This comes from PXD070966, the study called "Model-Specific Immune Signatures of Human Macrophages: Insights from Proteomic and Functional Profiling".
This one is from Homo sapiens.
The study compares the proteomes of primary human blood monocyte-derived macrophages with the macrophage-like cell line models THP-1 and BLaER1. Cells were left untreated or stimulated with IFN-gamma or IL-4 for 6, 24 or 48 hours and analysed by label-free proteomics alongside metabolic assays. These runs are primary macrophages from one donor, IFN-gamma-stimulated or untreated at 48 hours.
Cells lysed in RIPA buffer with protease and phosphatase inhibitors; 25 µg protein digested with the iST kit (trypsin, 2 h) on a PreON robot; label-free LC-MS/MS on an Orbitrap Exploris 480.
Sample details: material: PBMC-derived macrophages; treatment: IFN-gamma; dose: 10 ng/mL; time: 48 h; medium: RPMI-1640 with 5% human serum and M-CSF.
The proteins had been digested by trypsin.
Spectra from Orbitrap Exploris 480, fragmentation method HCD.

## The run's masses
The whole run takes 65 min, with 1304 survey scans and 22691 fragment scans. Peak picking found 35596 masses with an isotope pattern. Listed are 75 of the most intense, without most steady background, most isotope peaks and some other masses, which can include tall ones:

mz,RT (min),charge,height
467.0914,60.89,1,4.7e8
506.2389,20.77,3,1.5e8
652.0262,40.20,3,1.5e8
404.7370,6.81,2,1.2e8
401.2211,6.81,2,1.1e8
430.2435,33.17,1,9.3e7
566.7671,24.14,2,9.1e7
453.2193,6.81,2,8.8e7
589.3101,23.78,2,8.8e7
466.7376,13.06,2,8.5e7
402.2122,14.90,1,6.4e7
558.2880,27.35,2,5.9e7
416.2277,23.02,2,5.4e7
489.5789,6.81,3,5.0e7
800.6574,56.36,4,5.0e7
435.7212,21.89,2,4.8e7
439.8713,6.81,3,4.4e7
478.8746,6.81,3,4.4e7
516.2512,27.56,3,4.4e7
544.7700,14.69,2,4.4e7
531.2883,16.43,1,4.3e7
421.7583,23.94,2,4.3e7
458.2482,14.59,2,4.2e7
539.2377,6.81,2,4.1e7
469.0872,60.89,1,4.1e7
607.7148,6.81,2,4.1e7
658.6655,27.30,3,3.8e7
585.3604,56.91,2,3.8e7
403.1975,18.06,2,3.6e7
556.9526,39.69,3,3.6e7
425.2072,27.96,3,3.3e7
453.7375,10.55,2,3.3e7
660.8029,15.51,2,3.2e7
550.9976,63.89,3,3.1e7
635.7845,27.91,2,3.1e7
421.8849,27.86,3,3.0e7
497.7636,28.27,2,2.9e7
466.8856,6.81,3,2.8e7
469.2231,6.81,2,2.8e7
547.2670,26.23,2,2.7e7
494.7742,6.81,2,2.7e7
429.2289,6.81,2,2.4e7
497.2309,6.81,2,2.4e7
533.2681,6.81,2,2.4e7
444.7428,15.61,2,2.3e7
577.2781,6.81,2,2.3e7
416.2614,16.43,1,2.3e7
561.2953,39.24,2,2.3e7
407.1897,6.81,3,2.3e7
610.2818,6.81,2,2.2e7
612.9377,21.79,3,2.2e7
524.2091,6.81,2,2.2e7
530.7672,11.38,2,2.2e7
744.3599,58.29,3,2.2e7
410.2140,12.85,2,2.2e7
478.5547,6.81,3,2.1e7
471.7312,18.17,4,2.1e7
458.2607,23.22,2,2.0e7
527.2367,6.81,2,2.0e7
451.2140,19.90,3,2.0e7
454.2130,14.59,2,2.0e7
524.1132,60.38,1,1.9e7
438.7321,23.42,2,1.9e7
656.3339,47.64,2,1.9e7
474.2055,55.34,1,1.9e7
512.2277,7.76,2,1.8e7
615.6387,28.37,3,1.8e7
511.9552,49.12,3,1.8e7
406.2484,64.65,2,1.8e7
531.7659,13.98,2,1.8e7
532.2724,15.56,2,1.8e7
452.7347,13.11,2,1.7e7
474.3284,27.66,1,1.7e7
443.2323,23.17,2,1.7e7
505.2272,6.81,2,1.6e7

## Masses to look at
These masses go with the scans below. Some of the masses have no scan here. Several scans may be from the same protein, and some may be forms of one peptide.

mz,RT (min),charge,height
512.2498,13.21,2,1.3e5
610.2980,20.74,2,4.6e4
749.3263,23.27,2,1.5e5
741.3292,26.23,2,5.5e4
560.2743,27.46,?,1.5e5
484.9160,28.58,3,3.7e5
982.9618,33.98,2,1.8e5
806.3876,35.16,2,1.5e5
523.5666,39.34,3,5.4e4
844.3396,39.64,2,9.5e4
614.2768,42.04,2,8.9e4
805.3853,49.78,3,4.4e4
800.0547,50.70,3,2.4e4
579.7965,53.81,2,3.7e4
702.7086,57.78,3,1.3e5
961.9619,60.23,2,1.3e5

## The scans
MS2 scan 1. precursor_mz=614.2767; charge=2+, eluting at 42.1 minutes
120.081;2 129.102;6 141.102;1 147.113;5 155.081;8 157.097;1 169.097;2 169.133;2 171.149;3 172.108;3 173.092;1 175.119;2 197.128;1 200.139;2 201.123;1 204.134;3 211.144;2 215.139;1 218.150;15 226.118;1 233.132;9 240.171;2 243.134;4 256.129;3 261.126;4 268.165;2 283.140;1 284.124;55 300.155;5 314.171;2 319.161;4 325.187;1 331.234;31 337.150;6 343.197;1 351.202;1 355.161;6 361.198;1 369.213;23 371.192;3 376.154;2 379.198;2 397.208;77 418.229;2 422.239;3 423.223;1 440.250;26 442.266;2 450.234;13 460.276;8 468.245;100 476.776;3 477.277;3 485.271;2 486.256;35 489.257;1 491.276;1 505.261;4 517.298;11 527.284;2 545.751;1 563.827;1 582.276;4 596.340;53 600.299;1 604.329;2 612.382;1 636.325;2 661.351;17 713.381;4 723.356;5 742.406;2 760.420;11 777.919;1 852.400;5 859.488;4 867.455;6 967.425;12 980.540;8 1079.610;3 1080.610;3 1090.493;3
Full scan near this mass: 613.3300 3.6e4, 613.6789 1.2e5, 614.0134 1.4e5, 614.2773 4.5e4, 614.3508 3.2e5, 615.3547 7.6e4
Proposed peptide: M[+15.9949]LDESFQWR
Chance of being right: 90%
Peak labels:
120.081	F immonium
175.119	y1
197.128	b2-CH4SO
233.132	a2
261.126	b2
361.198	y2
376.154	b3
489.257	y3
582.276	prec-CH4SO 2+
636.325	y4
723.356	y5
852.400	y6
967.425	y7
Another precursor seems to contribute: IKDEVGAPGIVVGVSVDGK/3 at m/z 613.68, with y1 147.113, y2 204.134, y3 319.161, y4 418.229, b4 486.256, y5 505.261, y6 604.329, y7 661.351, b7 713.381, y8 760.420, y9 859.488, b9 867.455, b10 980.540, b11 1079.610

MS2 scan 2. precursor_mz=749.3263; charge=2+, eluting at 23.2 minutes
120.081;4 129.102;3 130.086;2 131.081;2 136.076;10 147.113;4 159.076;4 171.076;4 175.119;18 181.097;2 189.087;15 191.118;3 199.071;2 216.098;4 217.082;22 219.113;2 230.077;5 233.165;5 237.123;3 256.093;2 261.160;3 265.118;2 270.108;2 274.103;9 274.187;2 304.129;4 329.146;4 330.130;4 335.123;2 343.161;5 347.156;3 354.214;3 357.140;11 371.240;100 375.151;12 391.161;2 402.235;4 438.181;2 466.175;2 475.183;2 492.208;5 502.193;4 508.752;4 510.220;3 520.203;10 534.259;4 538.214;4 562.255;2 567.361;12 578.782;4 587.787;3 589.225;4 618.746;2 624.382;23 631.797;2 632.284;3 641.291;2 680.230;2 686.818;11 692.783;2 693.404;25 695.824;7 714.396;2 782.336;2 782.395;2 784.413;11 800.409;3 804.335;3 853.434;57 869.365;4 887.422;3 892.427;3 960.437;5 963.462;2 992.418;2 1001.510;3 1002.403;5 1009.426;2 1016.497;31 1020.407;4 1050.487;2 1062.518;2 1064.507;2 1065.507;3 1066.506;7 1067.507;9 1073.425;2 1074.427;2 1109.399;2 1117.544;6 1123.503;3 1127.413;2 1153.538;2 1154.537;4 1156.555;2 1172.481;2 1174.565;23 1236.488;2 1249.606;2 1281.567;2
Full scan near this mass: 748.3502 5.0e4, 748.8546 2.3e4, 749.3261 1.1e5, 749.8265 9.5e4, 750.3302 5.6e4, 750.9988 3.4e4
Proposed peptide: SEGTYC[+57.0215]C[+57.0215]GP[+15.9949]VPVR
Chance of being right: 35%
Peak labels:
136.076	Y immonium
175.119	y1
189.087	a2
199.071	b2-H2O
217.082	b2
256.093	b3-H2O
274.103	b3
274.187	y2
347.156	a4
354.214	y3-NH3
357.140	b4-H2O
371.240	y3
375.151	b4
510.220	a5
520.203	b5-H2O
538.214	b5
562.255	y9 2+
632.284	y11-H2O 2+
641.291	y11 2+
680.230	b6-H2O
800.409	y7
960.437	y8
1109.399	b10-H2O
1123.503	y9
1127.413	b10
1281.567	y11

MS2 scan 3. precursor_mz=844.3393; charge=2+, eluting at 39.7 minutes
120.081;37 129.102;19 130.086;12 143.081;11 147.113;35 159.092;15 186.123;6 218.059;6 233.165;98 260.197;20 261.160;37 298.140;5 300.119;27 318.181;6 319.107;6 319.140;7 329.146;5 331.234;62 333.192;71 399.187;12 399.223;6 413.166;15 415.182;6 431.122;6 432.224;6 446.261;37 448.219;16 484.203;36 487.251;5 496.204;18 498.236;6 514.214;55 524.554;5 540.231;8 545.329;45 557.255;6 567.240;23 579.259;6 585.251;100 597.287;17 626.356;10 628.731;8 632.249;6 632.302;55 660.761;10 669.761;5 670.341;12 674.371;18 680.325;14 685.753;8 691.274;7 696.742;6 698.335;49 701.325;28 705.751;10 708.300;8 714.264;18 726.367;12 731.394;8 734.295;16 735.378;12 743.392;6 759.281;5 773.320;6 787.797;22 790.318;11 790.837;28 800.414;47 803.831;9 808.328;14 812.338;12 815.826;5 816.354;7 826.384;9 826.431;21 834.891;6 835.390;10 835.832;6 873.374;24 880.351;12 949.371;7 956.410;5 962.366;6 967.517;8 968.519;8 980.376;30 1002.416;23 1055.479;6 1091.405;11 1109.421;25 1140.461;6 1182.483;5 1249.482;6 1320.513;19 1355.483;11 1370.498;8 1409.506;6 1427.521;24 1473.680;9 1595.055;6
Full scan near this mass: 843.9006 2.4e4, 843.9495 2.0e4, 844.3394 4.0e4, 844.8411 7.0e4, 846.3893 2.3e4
Proposed peptide: LFGNM[+15.9949]EGDC[+57.0215]P[+15.9949]SDWK
Chance of being right: 75%
Peak labels:
120.081	F immonium
129.102	y1-H2O
130.086	y1-NH3
147.113	y1
159.092	W immonium
233.165	a2
261.160	b2
318.181	b3
319.107	GNM[+15.9949] internal
319.140	FGN internal
333.192	y2
432.224	b4
448.219	y3
579.259	b5
628.731	y10 2+
685.753	y11 2+
691.274	b6-NH3
701.325	b7-CH4SO
705.751	y12-NH3 2+
708.300	b6
714.264	y12 2+
787.797	y13 2+
790.318	y6-H2O
808.328	y6
812.338	prec-CH4SO 2+
816.354	b8-CH4SO
835.832	prec-NH3 2+
880.351	b8
962.366	y8-H2O
980.376	y8
1091.405	y9-H2O
1109.421	y9
1355.483	b12
1370.498	y11
1409.506	y12-H2O
1427.521	y12

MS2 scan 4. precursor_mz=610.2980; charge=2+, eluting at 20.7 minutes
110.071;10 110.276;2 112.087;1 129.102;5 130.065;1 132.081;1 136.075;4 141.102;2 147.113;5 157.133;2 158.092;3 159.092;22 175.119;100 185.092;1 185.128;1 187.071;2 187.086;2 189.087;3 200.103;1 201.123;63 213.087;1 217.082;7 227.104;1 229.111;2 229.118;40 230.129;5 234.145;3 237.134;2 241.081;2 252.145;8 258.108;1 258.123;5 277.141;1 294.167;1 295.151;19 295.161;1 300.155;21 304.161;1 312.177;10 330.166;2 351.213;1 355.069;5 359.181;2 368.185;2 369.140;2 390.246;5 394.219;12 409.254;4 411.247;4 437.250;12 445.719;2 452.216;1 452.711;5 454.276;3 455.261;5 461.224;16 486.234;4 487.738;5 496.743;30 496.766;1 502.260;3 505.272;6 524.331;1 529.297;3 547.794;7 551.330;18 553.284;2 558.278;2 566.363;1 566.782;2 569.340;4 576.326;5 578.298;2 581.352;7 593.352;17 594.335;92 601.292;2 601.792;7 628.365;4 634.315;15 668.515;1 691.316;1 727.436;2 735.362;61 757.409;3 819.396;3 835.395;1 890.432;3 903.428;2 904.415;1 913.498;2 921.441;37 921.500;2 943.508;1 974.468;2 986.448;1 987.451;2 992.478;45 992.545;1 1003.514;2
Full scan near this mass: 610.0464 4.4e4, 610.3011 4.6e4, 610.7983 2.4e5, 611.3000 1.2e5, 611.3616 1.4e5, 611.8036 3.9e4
Proposed peptide: SELANARDESK
Chance of being right: 40%
Peak labels:
112.087	R-NH3 immonium
129.102	y1-H2O
147.113	y1
189.087	a2
217.082	b2
234.145	y2
330.166	b3
445.719	y8 2+
502.260	y9 2+
566.782	y10 2+
601.292	prec-H2O 2+
634.315	y5
819.396	y7
890.432	y8
986.448	b9
1003.514	y9

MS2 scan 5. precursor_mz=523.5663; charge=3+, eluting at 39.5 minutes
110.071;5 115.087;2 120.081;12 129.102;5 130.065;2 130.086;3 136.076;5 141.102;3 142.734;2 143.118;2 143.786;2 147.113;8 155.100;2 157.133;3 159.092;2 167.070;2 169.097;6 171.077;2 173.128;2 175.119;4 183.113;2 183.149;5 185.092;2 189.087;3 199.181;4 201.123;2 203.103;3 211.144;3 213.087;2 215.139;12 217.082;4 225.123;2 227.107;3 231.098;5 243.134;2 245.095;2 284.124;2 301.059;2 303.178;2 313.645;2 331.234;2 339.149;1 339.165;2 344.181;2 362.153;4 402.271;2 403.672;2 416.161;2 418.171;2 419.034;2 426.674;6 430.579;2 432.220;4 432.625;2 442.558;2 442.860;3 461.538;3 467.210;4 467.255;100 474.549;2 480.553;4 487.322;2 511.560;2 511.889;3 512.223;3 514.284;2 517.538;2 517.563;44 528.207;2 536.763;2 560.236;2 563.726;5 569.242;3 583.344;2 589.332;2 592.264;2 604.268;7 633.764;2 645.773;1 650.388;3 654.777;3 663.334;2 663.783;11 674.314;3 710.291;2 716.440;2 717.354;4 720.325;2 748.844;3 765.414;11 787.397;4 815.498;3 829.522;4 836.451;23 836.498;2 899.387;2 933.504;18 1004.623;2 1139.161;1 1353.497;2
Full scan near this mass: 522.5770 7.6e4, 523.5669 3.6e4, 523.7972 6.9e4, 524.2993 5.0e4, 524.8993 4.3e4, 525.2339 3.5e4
Proposed peptide: ELSLAGNELGDEGAR with a calcium ion in place of two protons (+37.947 Da) (unlocalised)
Chance of being right: 75%
Peak labels:
175.119	y1
215.139	a2
225.123	b2-H2O
243.134	b2
303.178	y3
432.220	y4
442.860	y13 3+
480.553	y14 3+
514.284	b5
517.563	prec-H2O 3+
528.207	y10 2+
563.726	y11 2+
604.268	y6
654.777	y13-H2O 2+
663.783	y13 2+
717.354	y7
720.325	y14 2+

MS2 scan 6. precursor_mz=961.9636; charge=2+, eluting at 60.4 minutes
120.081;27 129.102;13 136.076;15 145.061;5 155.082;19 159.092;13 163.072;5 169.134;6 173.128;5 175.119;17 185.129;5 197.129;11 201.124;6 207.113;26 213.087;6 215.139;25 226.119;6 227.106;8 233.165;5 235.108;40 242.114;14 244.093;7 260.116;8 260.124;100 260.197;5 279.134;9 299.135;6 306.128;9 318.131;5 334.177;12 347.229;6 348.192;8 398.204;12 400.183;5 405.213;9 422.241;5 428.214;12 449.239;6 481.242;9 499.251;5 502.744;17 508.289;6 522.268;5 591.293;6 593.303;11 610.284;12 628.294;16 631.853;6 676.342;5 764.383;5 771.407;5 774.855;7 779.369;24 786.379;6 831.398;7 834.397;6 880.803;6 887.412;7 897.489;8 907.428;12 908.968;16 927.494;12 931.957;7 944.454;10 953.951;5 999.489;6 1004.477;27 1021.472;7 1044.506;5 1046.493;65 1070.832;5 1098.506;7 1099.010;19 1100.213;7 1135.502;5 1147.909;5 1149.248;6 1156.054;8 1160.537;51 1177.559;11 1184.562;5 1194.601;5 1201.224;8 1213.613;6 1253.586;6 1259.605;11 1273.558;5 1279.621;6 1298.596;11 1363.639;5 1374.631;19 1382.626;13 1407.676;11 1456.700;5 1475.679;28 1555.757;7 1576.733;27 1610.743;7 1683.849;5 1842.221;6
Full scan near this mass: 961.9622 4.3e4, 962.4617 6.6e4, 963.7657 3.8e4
Proposed peptide: IAQDLEM[+31.9898]YGVNYFSIK
Chance of being right: 40%
Peak labels:
120.081	F immonium
129.102	y1-H2O
136.076	Y immonium
185.129	b2
260.197	y2
347.229	y3
428.214	b4
771.407	y6
927.494	y8
1135.502	b10-NH3
1253.586	y10
1382.626	y11
1610.743	y13

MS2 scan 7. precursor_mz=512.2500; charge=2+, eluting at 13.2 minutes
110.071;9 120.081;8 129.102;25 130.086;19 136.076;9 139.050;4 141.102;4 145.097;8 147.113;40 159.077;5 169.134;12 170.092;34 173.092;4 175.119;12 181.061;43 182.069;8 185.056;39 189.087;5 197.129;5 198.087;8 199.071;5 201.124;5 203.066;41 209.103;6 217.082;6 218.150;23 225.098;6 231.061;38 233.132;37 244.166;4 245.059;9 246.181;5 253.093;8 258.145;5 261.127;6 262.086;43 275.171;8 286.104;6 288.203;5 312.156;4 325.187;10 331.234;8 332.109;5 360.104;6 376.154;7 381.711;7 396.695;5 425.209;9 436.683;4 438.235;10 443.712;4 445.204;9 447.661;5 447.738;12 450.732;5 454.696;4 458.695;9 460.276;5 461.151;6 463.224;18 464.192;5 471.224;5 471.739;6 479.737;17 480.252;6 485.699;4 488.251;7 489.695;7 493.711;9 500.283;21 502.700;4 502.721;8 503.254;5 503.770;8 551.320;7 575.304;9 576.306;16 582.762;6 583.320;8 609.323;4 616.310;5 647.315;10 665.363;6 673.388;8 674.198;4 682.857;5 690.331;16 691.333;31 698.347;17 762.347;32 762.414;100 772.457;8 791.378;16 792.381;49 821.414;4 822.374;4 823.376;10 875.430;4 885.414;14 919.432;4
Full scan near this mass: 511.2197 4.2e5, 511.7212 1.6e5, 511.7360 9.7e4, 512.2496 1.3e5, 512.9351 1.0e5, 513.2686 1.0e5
Proposed peptide: NM[+15.9949]PNLYQK
Chance of being right: 99%
Peak labels:
129.102	y1-H2O
130.086	y1-NH3
136.076	Y immonium
147.113	y1
198.087	b2-CH4SO
245.059	b2-NH3
258.145	y2-NH3
262.086	b2
275.171	y2
325.187	PNL internal
381.711	y6 2+
438.235	y3
480.252	prec-CH4SO 2+
488.251	PNLY internal
551.320	y4
616.310	PNLYQ internal
665.363	y5
762.414	y6

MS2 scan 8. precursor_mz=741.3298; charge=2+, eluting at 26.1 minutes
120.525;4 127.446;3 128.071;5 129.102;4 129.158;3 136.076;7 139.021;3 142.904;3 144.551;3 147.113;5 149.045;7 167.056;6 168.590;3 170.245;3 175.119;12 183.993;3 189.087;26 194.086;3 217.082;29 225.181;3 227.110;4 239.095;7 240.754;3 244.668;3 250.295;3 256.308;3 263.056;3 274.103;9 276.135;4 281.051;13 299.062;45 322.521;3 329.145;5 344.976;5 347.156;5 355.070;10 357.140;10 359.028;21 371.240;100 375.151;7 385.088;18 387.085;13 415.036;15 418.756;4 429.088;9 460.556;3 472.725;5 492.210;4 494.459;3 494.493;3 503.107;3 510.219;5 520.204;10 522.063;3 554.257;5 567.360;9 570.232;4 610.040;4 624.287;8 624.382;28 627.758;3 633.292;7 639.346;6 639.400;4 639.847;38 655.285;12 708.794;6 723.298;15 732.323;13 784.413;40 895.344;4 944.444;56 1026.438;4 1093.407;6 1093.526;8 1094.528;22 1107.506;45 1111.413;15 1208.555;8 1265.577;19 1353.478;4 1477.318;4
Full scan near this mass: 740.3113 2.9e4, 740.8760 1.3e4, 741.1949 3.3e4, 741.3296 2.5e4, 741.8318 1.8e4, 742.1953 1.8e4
Proposed peptide: SEGTYC[+57.0215]C[+57.0215]GPVPVR
Chance of being right: 99%
Peak labels:
136.076	Y immonium
175.119	y1
189.087	a2
217.082	b2
274.103	b3
347.156	a4
357.140	b4-H2O
371.240	y3
375.151	b4
472.725	y8 2+
520.204	b5-H2O
554.257	y9 2+
567.360	y5
624.287	y11-H2O 2+
624.382	y6
633.292	y11 2+
732.323	prec-H2O 2+
784.413	y7
944.444	y8
1093.407	b10-H2O
1107.506	y9
1111.413	b10
1208.555	y10
1265.577	y11

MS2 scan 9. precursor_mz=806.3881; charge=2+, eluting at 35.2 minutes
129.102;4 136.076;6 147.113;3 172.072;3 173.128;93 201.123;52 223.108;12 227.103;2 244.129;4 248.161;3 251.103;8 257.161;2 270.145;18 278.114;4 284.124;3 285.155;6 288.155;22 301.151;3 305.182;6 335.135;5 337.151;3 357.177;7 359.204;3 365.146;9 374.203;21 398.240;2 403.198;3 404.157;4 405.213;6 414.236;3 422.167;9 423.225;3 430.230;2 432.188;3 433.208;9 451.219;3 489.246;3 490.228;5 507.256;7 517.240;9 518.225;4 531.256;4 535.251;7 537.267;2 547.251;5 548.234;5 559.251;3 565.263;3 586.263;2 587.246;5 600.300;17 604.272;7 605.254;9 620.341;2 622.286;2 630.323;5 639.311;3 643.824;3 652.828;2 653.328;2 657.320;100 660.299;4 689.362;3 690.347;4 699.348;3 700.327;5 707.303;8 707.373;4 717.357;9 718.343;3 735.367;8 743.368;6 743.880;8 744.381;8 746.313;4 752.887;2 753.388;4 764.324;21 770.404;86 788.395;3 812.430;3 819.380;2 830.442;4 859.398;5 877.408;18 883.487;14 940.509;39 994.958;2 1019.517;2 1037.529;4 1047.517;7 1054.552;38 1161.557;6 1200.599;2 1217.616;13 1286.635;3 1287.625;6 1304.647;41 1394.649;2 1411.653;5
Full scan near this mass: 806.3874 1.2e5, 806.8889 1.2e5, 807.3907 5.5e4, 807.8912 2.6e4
Proposed peptide: TVSYNGILGP[+15.9949]EC[+57.0215]GTK
Chance of being right: 75%
Peak labels:
129.102	y1-H2O
136.076	Y immonium
147.113	y1
173.128	a2
201.123	b2
248.161	y2
270.145	b3-H2O
285.155	NGI internal
288.155	b3
305.182	y3
335.135	YNG internal
365.146	SYN internal
398.240	NGIL internal
422.167	SYNG internal
423.225	a4
433.208	b4-H2O
451.219	b4
537.267	a5
547.251	b5-H2O
548.234	b5-NH3
565.263	b5
604.272	b6-H2O
605.254	b6-NH3
622.286	b6
707.303	y6
707.373	a7
717.357	b7-H2O
718.343	b7-NH3
735.367	b7
746.313	y7-H2O
764.324	y7
830.442	b8-H2O
859.398	y8-H2O
877.408	y8
1047.517	y10
1161.557	y11
1411.653	y13

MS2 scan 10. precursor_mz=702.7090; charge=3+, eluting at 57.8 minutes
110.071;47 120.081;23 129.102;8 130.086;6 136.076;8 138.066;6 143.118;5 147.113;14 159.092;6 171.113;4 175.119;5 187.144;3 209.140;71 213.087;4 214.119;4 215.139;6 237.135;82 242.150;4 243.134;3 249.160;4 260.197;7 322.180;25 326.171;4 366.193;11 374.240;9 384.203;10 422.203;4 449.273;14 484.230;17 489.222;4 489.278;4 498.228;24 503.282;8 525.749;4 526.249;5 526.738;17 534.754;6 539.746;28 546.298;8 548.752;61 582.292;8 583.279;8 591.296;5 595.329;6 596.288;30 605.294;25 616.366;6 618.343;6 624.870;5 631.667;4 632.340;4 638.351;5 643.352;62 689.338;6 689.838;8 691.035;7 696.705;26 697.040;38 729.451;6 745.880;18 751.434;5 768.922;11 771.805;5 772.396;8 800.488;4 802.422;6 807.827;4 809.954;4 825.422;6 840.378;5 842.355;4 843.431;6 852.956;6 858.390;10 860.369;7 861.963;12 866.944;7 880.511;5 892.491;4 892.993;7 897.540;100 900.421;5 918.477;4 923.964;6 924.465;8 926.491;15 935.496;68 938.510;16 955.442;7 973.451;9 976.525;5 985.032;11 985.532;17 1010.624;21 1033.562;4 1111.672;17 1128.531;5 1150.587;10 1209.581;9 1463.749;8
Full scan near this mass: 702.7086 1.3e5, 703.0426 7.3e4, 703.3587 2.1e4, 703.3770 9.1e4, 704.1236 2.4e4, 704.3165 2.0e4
Proposed peptide: HVFWGSGSHTLPALLENLK
Chance of being right: 99%
Peak labels:
110.071	H immonium
120.081	F immonium
129.102	y1-H2O
130.086	y1-NH3
147.113	y1
159.092	W immonium
187.144	TL-CO internal
209.140	a2
215.139	TL internal
237.135	b2
243.134	LE internal
260.197	y2
366.193	b3-H2O
374.240	y3
384.203	b3
449.273	y8 2+
489.222	b9-H2O 2+
498.228	b9 2+
503.282	y4
539.746	b10-H2O 2+
548.752	b10 2+
596.288	b11-H2O 2+
605.294	b11 2+
616.366	y5
624.870	y11 2+
638.351	PALLEN internal
689.338	b13 2+
689.838	b13 2+ isotope
696.705	prec-H2O 3+
697.040	prec-NH3 3+
729.451	y6
745.880	b14 2+
768.922	y15 2+
800.488	y7
802.422	b15 2+
840.378	b8-H2O
852.956	y16-H2O 2+
858.390	b8
861.963	y16 2+
866.944	b16 2+
880.511	y8-NH3
897.540	y8
923.964	b17 2+
924.465	b17 2+ isotope
926.491	y17-H2O 2+
935.496	y17 2+
976.525	y18-NH3 2+
985.032	y18 2+
985.532	y18 2+ isotope
1010.624	y9
1111.672	y10
1209.581	b11

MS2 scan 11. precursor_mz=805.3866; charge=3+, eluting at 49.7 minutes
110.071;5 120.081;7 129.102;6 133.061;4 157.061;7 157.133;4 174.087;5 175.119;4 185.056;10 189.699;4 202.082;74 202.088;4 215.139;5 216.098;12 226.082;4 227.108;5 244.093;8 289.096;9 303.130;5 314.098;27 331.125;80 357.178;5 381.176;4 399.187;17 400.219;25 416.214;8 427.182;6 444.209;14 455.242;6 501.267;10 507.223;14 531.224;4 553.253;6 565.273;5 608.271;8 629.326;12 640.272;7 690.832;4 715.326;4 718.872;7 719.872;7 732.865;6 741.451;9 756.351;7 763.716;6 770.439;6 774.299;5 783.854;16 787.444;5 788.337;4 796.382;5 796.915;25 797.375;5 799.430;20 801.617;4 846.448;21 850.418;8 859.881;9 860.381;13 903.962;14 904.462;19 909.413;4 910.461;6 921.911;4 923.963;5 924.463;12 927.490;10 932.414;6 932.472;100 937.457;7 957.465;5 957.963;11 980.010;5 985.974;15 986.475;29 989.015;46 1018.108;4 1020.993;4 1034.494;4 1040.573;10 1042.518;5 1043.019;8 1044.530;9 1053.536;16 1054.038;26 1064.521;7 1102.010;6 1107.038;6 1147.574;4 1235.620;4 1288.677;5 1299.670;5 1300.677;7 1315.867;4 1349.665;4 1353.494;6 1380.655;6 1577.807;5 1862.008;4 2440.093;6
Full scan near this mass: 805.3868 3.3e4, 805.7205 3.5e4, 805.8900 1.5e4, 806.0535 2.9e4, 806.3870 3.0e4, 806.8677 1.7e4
Proposed peptide: SNELGDVGVHC[+57.0215]VLQGLQTP[+15.9949]SC[+57.0215]K
Chance of being right: 40%
Peak labels:
110.071	H immonium
129.102	y1-H2O
174.087	a2
185.056	b2-NH3
202.082	b2
303.130	a3
314.098	b3-NH3
331.125	b3
357.178	NEL internal
400.219	GLQT internal
416.214	a4
427.182	b4-NH3
444.209	b4
507.223	y4
608.271	y5
690.832	b13 2+
715.326	b7
850.418	y15 2+
957.465	y17 2+
985.974	y18 2+
986.475	y18 2+ isotope
1034.494	y9
1042.518	y19 2+
1043.019	y19 2+ isotope
1107.038	y20 2+
1147.574	y10
1380.655	b13

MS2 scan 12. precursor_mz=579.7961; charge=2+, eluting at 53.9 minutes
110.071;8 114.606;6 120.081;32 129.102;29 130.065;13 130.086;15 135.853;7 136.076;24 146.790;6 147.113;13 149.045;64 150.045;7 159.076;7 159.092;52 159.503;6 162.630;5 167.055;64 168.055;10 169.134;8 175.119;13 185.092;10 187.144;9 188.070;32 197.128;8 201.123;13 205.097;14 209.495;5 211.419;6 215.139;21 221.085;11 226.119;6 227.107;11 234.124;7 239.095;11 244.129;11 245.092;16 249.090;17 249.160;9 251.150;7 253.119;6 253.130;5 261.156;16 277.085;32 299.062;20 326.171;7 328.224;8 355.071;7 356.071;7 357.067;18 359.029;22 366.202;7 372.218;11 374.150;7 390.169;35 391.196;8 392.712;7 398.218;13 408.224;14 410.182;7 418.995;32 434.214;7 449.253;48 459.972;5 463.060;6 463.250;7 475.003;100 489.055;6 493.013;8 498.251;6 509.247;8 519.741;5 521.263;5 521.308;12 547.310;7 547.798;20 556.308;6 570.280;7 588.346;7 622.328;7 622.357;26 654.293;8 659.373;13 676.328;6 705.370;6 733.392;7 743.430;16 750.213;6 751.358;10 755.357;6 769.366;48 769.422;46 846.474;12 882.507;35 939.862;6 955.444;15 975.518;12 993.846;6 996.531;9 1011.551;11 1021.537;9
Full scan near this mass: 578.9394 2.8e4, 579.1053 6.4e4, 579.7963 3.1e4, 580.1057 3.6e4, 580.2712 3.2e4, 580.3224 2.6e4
Proposed peptide: M[+15.9949]EIFTLFNK
Chance of being right: 99%
Peak labels:
120.081	F immonium
129.102	y1-H2O
130.086	y1-NH3
147.113	y1
244.129	y2-NH3
249.090	a2
261.156	y2
277.085	b2
326.171	b3-CH4SO
390.169	b3
391.196	y3-NH3
408.224	y3
521.308	y4
547.798	prec-CH4SO 2+
622.357	y5
769.422	y6
882.507	y7
1011.551	y8

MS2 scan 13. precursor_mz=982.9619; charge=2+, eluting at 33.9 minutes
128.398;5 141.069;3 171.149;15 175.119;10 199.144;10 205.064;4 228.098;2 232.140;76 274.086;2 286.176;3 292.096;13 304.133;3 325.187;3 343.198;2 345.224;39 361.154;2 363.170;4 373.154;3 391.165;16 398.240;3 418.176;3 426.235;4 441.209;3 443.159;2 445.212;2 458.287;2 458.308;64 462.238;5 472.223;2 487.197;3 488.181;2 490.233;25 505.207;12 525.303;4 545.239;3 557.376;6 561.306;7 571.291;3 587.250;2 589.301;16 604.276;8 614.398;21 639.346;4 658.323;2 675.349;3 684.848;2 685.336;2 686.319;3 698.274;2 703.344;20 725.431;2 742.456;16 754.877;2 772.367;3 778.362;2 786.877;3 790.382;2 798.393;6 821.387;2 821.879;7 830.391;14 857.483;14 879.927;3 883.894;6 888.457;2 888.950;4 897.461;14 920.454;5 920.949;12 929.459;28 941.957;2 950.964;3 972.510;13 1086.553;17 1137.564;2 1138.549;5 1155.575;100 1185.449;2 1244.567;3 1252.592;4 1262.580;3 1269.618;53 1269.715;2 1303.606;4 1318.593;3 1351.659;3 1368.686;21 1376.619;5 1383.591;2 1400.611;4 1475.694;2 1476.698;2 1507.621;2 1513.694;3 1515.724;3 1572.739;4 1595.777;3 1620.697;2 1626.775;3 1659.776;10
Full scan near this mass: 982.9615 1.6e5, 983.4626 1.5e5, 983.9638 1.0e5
Proposed peptide: VVSGM[+31.9898]VNC[+57.0215]NDDQGVLLGR
Chance of being right: 90%
Peak labels:
171.149	a2
175.119	y1
199.144	b2
232.140	y2
286.176	b3
325.187	b4-H2O
343.198	b4
345.224	y3
398.240	QGVL internal
458.308	y4
557.376	y5
614.398	y6
725.431	y7-NH3
742.456	y7
857.483	y8
883.894	y16 2+
972.510	y9
1086.553	y10
1507.621	b14
1620.697	b15

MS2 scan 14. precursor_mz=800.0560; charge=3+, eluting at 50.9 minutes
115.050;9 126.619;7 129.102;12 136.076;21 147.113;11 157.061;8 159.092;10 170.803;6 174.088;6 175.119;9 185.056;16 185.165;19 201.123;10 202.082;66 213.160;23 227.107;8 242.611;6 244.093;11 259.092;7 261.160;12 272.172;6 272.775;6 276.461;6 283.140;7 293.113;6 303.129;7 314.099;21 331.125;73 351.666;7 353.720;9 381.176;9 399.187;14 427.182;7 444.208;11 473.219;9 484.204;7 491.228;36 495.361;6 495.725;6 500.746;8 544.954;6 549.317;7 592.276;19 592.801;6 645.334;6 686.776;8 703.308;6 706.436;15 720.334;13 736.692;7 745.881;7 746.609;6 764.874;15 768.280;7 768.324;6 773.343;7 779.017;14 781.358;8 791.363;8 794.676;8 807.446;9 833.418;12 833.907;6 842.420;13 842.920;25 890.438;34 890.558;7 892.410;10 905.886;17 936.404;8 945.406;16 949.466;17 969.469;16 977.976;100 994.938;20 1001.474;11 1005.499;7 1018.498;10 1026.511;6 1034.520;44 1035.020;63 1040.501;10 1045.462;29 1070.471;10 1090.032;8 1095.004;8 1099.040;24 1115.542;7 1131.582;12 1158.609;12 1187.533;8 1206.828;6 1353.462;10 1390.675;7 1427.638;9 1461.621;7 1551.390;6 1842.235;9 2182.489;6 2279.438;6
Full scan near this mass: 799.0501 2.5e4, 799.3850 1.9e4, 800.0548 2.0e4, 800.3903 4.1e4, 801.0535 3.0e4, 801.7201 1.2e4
Proposed peptide: SNELGDVGVHC[+57.0215]VLQGLQTPSC[+57.0215]K
Chance of being right: 99%
Peak labels:
129.102	y1-H2O
147.113	y1
174.088	a2
185.056	b2-NH3
185.165	VL-CO internal
202.082	b2
213.160	VL internal
244.093	NE internal
303.129	a3
314.099	b3-NH3
331.125	b3
351.666	y6-H2O 2+
427.182	b4-NH3
444.208	b4
473.219	y4-H2O
484.204	b5-NH3
491.228	y4
500.746	y9-H2O 2+
592.276	y5
703.308	y6-NH3
720.334	y6
833.418	y7
833.907	y15-NH3 2+
842.420	y15 2+
842.920	y15 2+ isotope
890.438	y8
949.466	y17 2+
969.469	y18-NH3 2+
977.976	y18 2+
1001.474	y9-NH3
1018.498	y9
1034.520	y19 2+
1035.020	y19 2+ isotope
1090.032	y20-H2O 2+
1099.040	y20 2+
1131.582	y10
1390.675	y12

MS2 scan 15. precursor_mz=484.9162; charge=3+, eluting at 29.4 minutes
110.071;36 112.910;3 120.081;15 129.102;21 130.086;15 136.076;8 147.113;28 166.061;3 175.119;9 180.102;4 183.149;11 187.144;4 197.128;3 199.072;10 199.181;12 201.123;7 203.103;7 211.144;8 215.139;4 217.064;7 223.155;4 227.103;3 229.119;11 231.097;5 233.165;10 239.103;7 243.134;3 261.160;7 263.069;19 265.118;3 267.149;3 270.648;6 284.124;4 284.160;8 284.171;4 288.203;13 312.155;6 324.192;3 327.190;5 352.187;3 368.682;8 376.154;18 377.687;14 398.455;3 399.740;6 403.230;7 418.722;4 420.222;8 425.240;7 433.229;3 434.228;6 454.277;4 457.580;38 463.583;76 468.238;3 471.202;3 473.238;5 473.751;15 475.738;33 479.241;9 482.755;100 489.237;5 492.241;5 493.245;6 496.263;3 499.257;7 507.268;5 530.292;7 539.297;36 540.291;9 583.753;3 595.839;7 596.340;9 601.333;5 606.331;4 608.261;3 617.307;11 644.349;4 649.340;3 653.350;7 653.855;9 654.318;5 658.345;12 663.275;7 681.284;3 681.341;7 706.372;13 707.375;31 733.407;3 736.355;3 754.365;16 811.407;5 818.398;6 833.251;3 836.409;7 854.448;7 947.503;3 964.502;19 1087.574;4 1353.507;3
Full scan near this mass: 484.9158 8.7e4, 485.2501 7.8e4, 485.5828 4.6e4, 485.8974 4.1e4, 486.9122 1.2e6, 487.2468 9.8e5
Proposed peptide: M[+15.9949]DLLPLHM[+31.9898]GLHK
Chance of being right: 90%
Peak labels:
110.071	H immonium
129.102	y1-H2O
130.086	y1-NH3
147.113	y1
199.072	b2-CH4SO
263.069	b2
284.171	y2
312.155	b3-CH4SO
376.154	b3
377.687	y6 2+
418.722	b7 2+
425.240	b4-CH4SO
434.228	y7 2+
454.277	y4
463.583	prec-CH4SO 3+
471.202	LHM[+31.9898]G internal
479.241	prec-NH3 3+
482.755	y8 2+
489.237	b4
539.297	y9 2+
595.839	y10 2+
596.340	y10 2+ isotope
617.307	y5
644.349	y11-H2O 2+
653.350	y11 2+
653.855	y11 2+ isotope
681.341	PLHM[+31.9898]GL internal
754.365	y6
964.502	y8

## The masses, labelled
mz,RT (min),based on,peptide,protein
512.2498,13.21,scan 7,NM[+15.9949]PNLYQK,STIP1
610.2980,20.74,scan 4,SELANARDESK (only a guess),"MSN, if the peptide is right"
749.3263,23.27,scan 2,SEGTYC[+57.0215]C[+57.0215]GP[+15.9949]VPVR (only a guess),"TGM2, if the peptide is right"
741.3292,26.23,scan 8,SEGTYC[+57.0215]C[+57.0215]GPVPVR,TGM2
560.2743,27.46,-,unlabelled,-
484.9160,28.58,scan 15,M[+15.9949]DLLPLHM[+31.9898]GLHK,TGM2
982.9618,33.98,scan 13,VVSGM[+31.9898]VNC[+57.0215]NDDQGVLLGR,TGM2
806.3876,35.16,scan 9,TVSYNGILGP[+15.9949]EC[+57.0215]GTK (uncertain),"TGM2, if the peptide is right"
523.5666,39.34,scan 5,ELSLAGNELGDEGAR + a calcium ion in place of two protons (+37.947 Da) (site open) (uncertain),"RNH1, if the peptide is right"
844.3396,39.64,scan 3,LFGNM[+15.9949]EGDC[+57.0215]P[+15.9949]SDWK (uncertain),"TFRC, if the peptide is right"
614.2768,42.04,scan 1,M[+15.9949]LDESFQWR,MOSPD2
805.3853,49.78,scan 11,SNELGDVGVHC[+57.0215]VLQGLQTP[+15.9949]SC[+57.0215]K (only a guess),"RNH1, if the peptide is right"
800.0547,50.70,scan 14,SNELGDVGVHC[+57.0215]VLQGLQTPSC[+57.0215]K,RNH1
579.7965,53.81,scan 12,M[+15.9949]EIFTLFNK,RFTN1
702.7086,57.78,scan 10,HVFWGSGSHTLPALLENLK,TFRC
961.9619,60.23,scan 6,IAQDLEM[+31.9898]YGVNYFSIK (only a guess),"MSN, if the peptide is right"

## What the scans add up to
- Scans 8, 13 and 15: 3 peptides of Protein-glutamine gamma-glutamyltransferase 2 (TGM2, P21980). These scans cover residues 223-240, 365-377 and 652-663 of its 687 residues. Scans 2 and 9 may belong here too.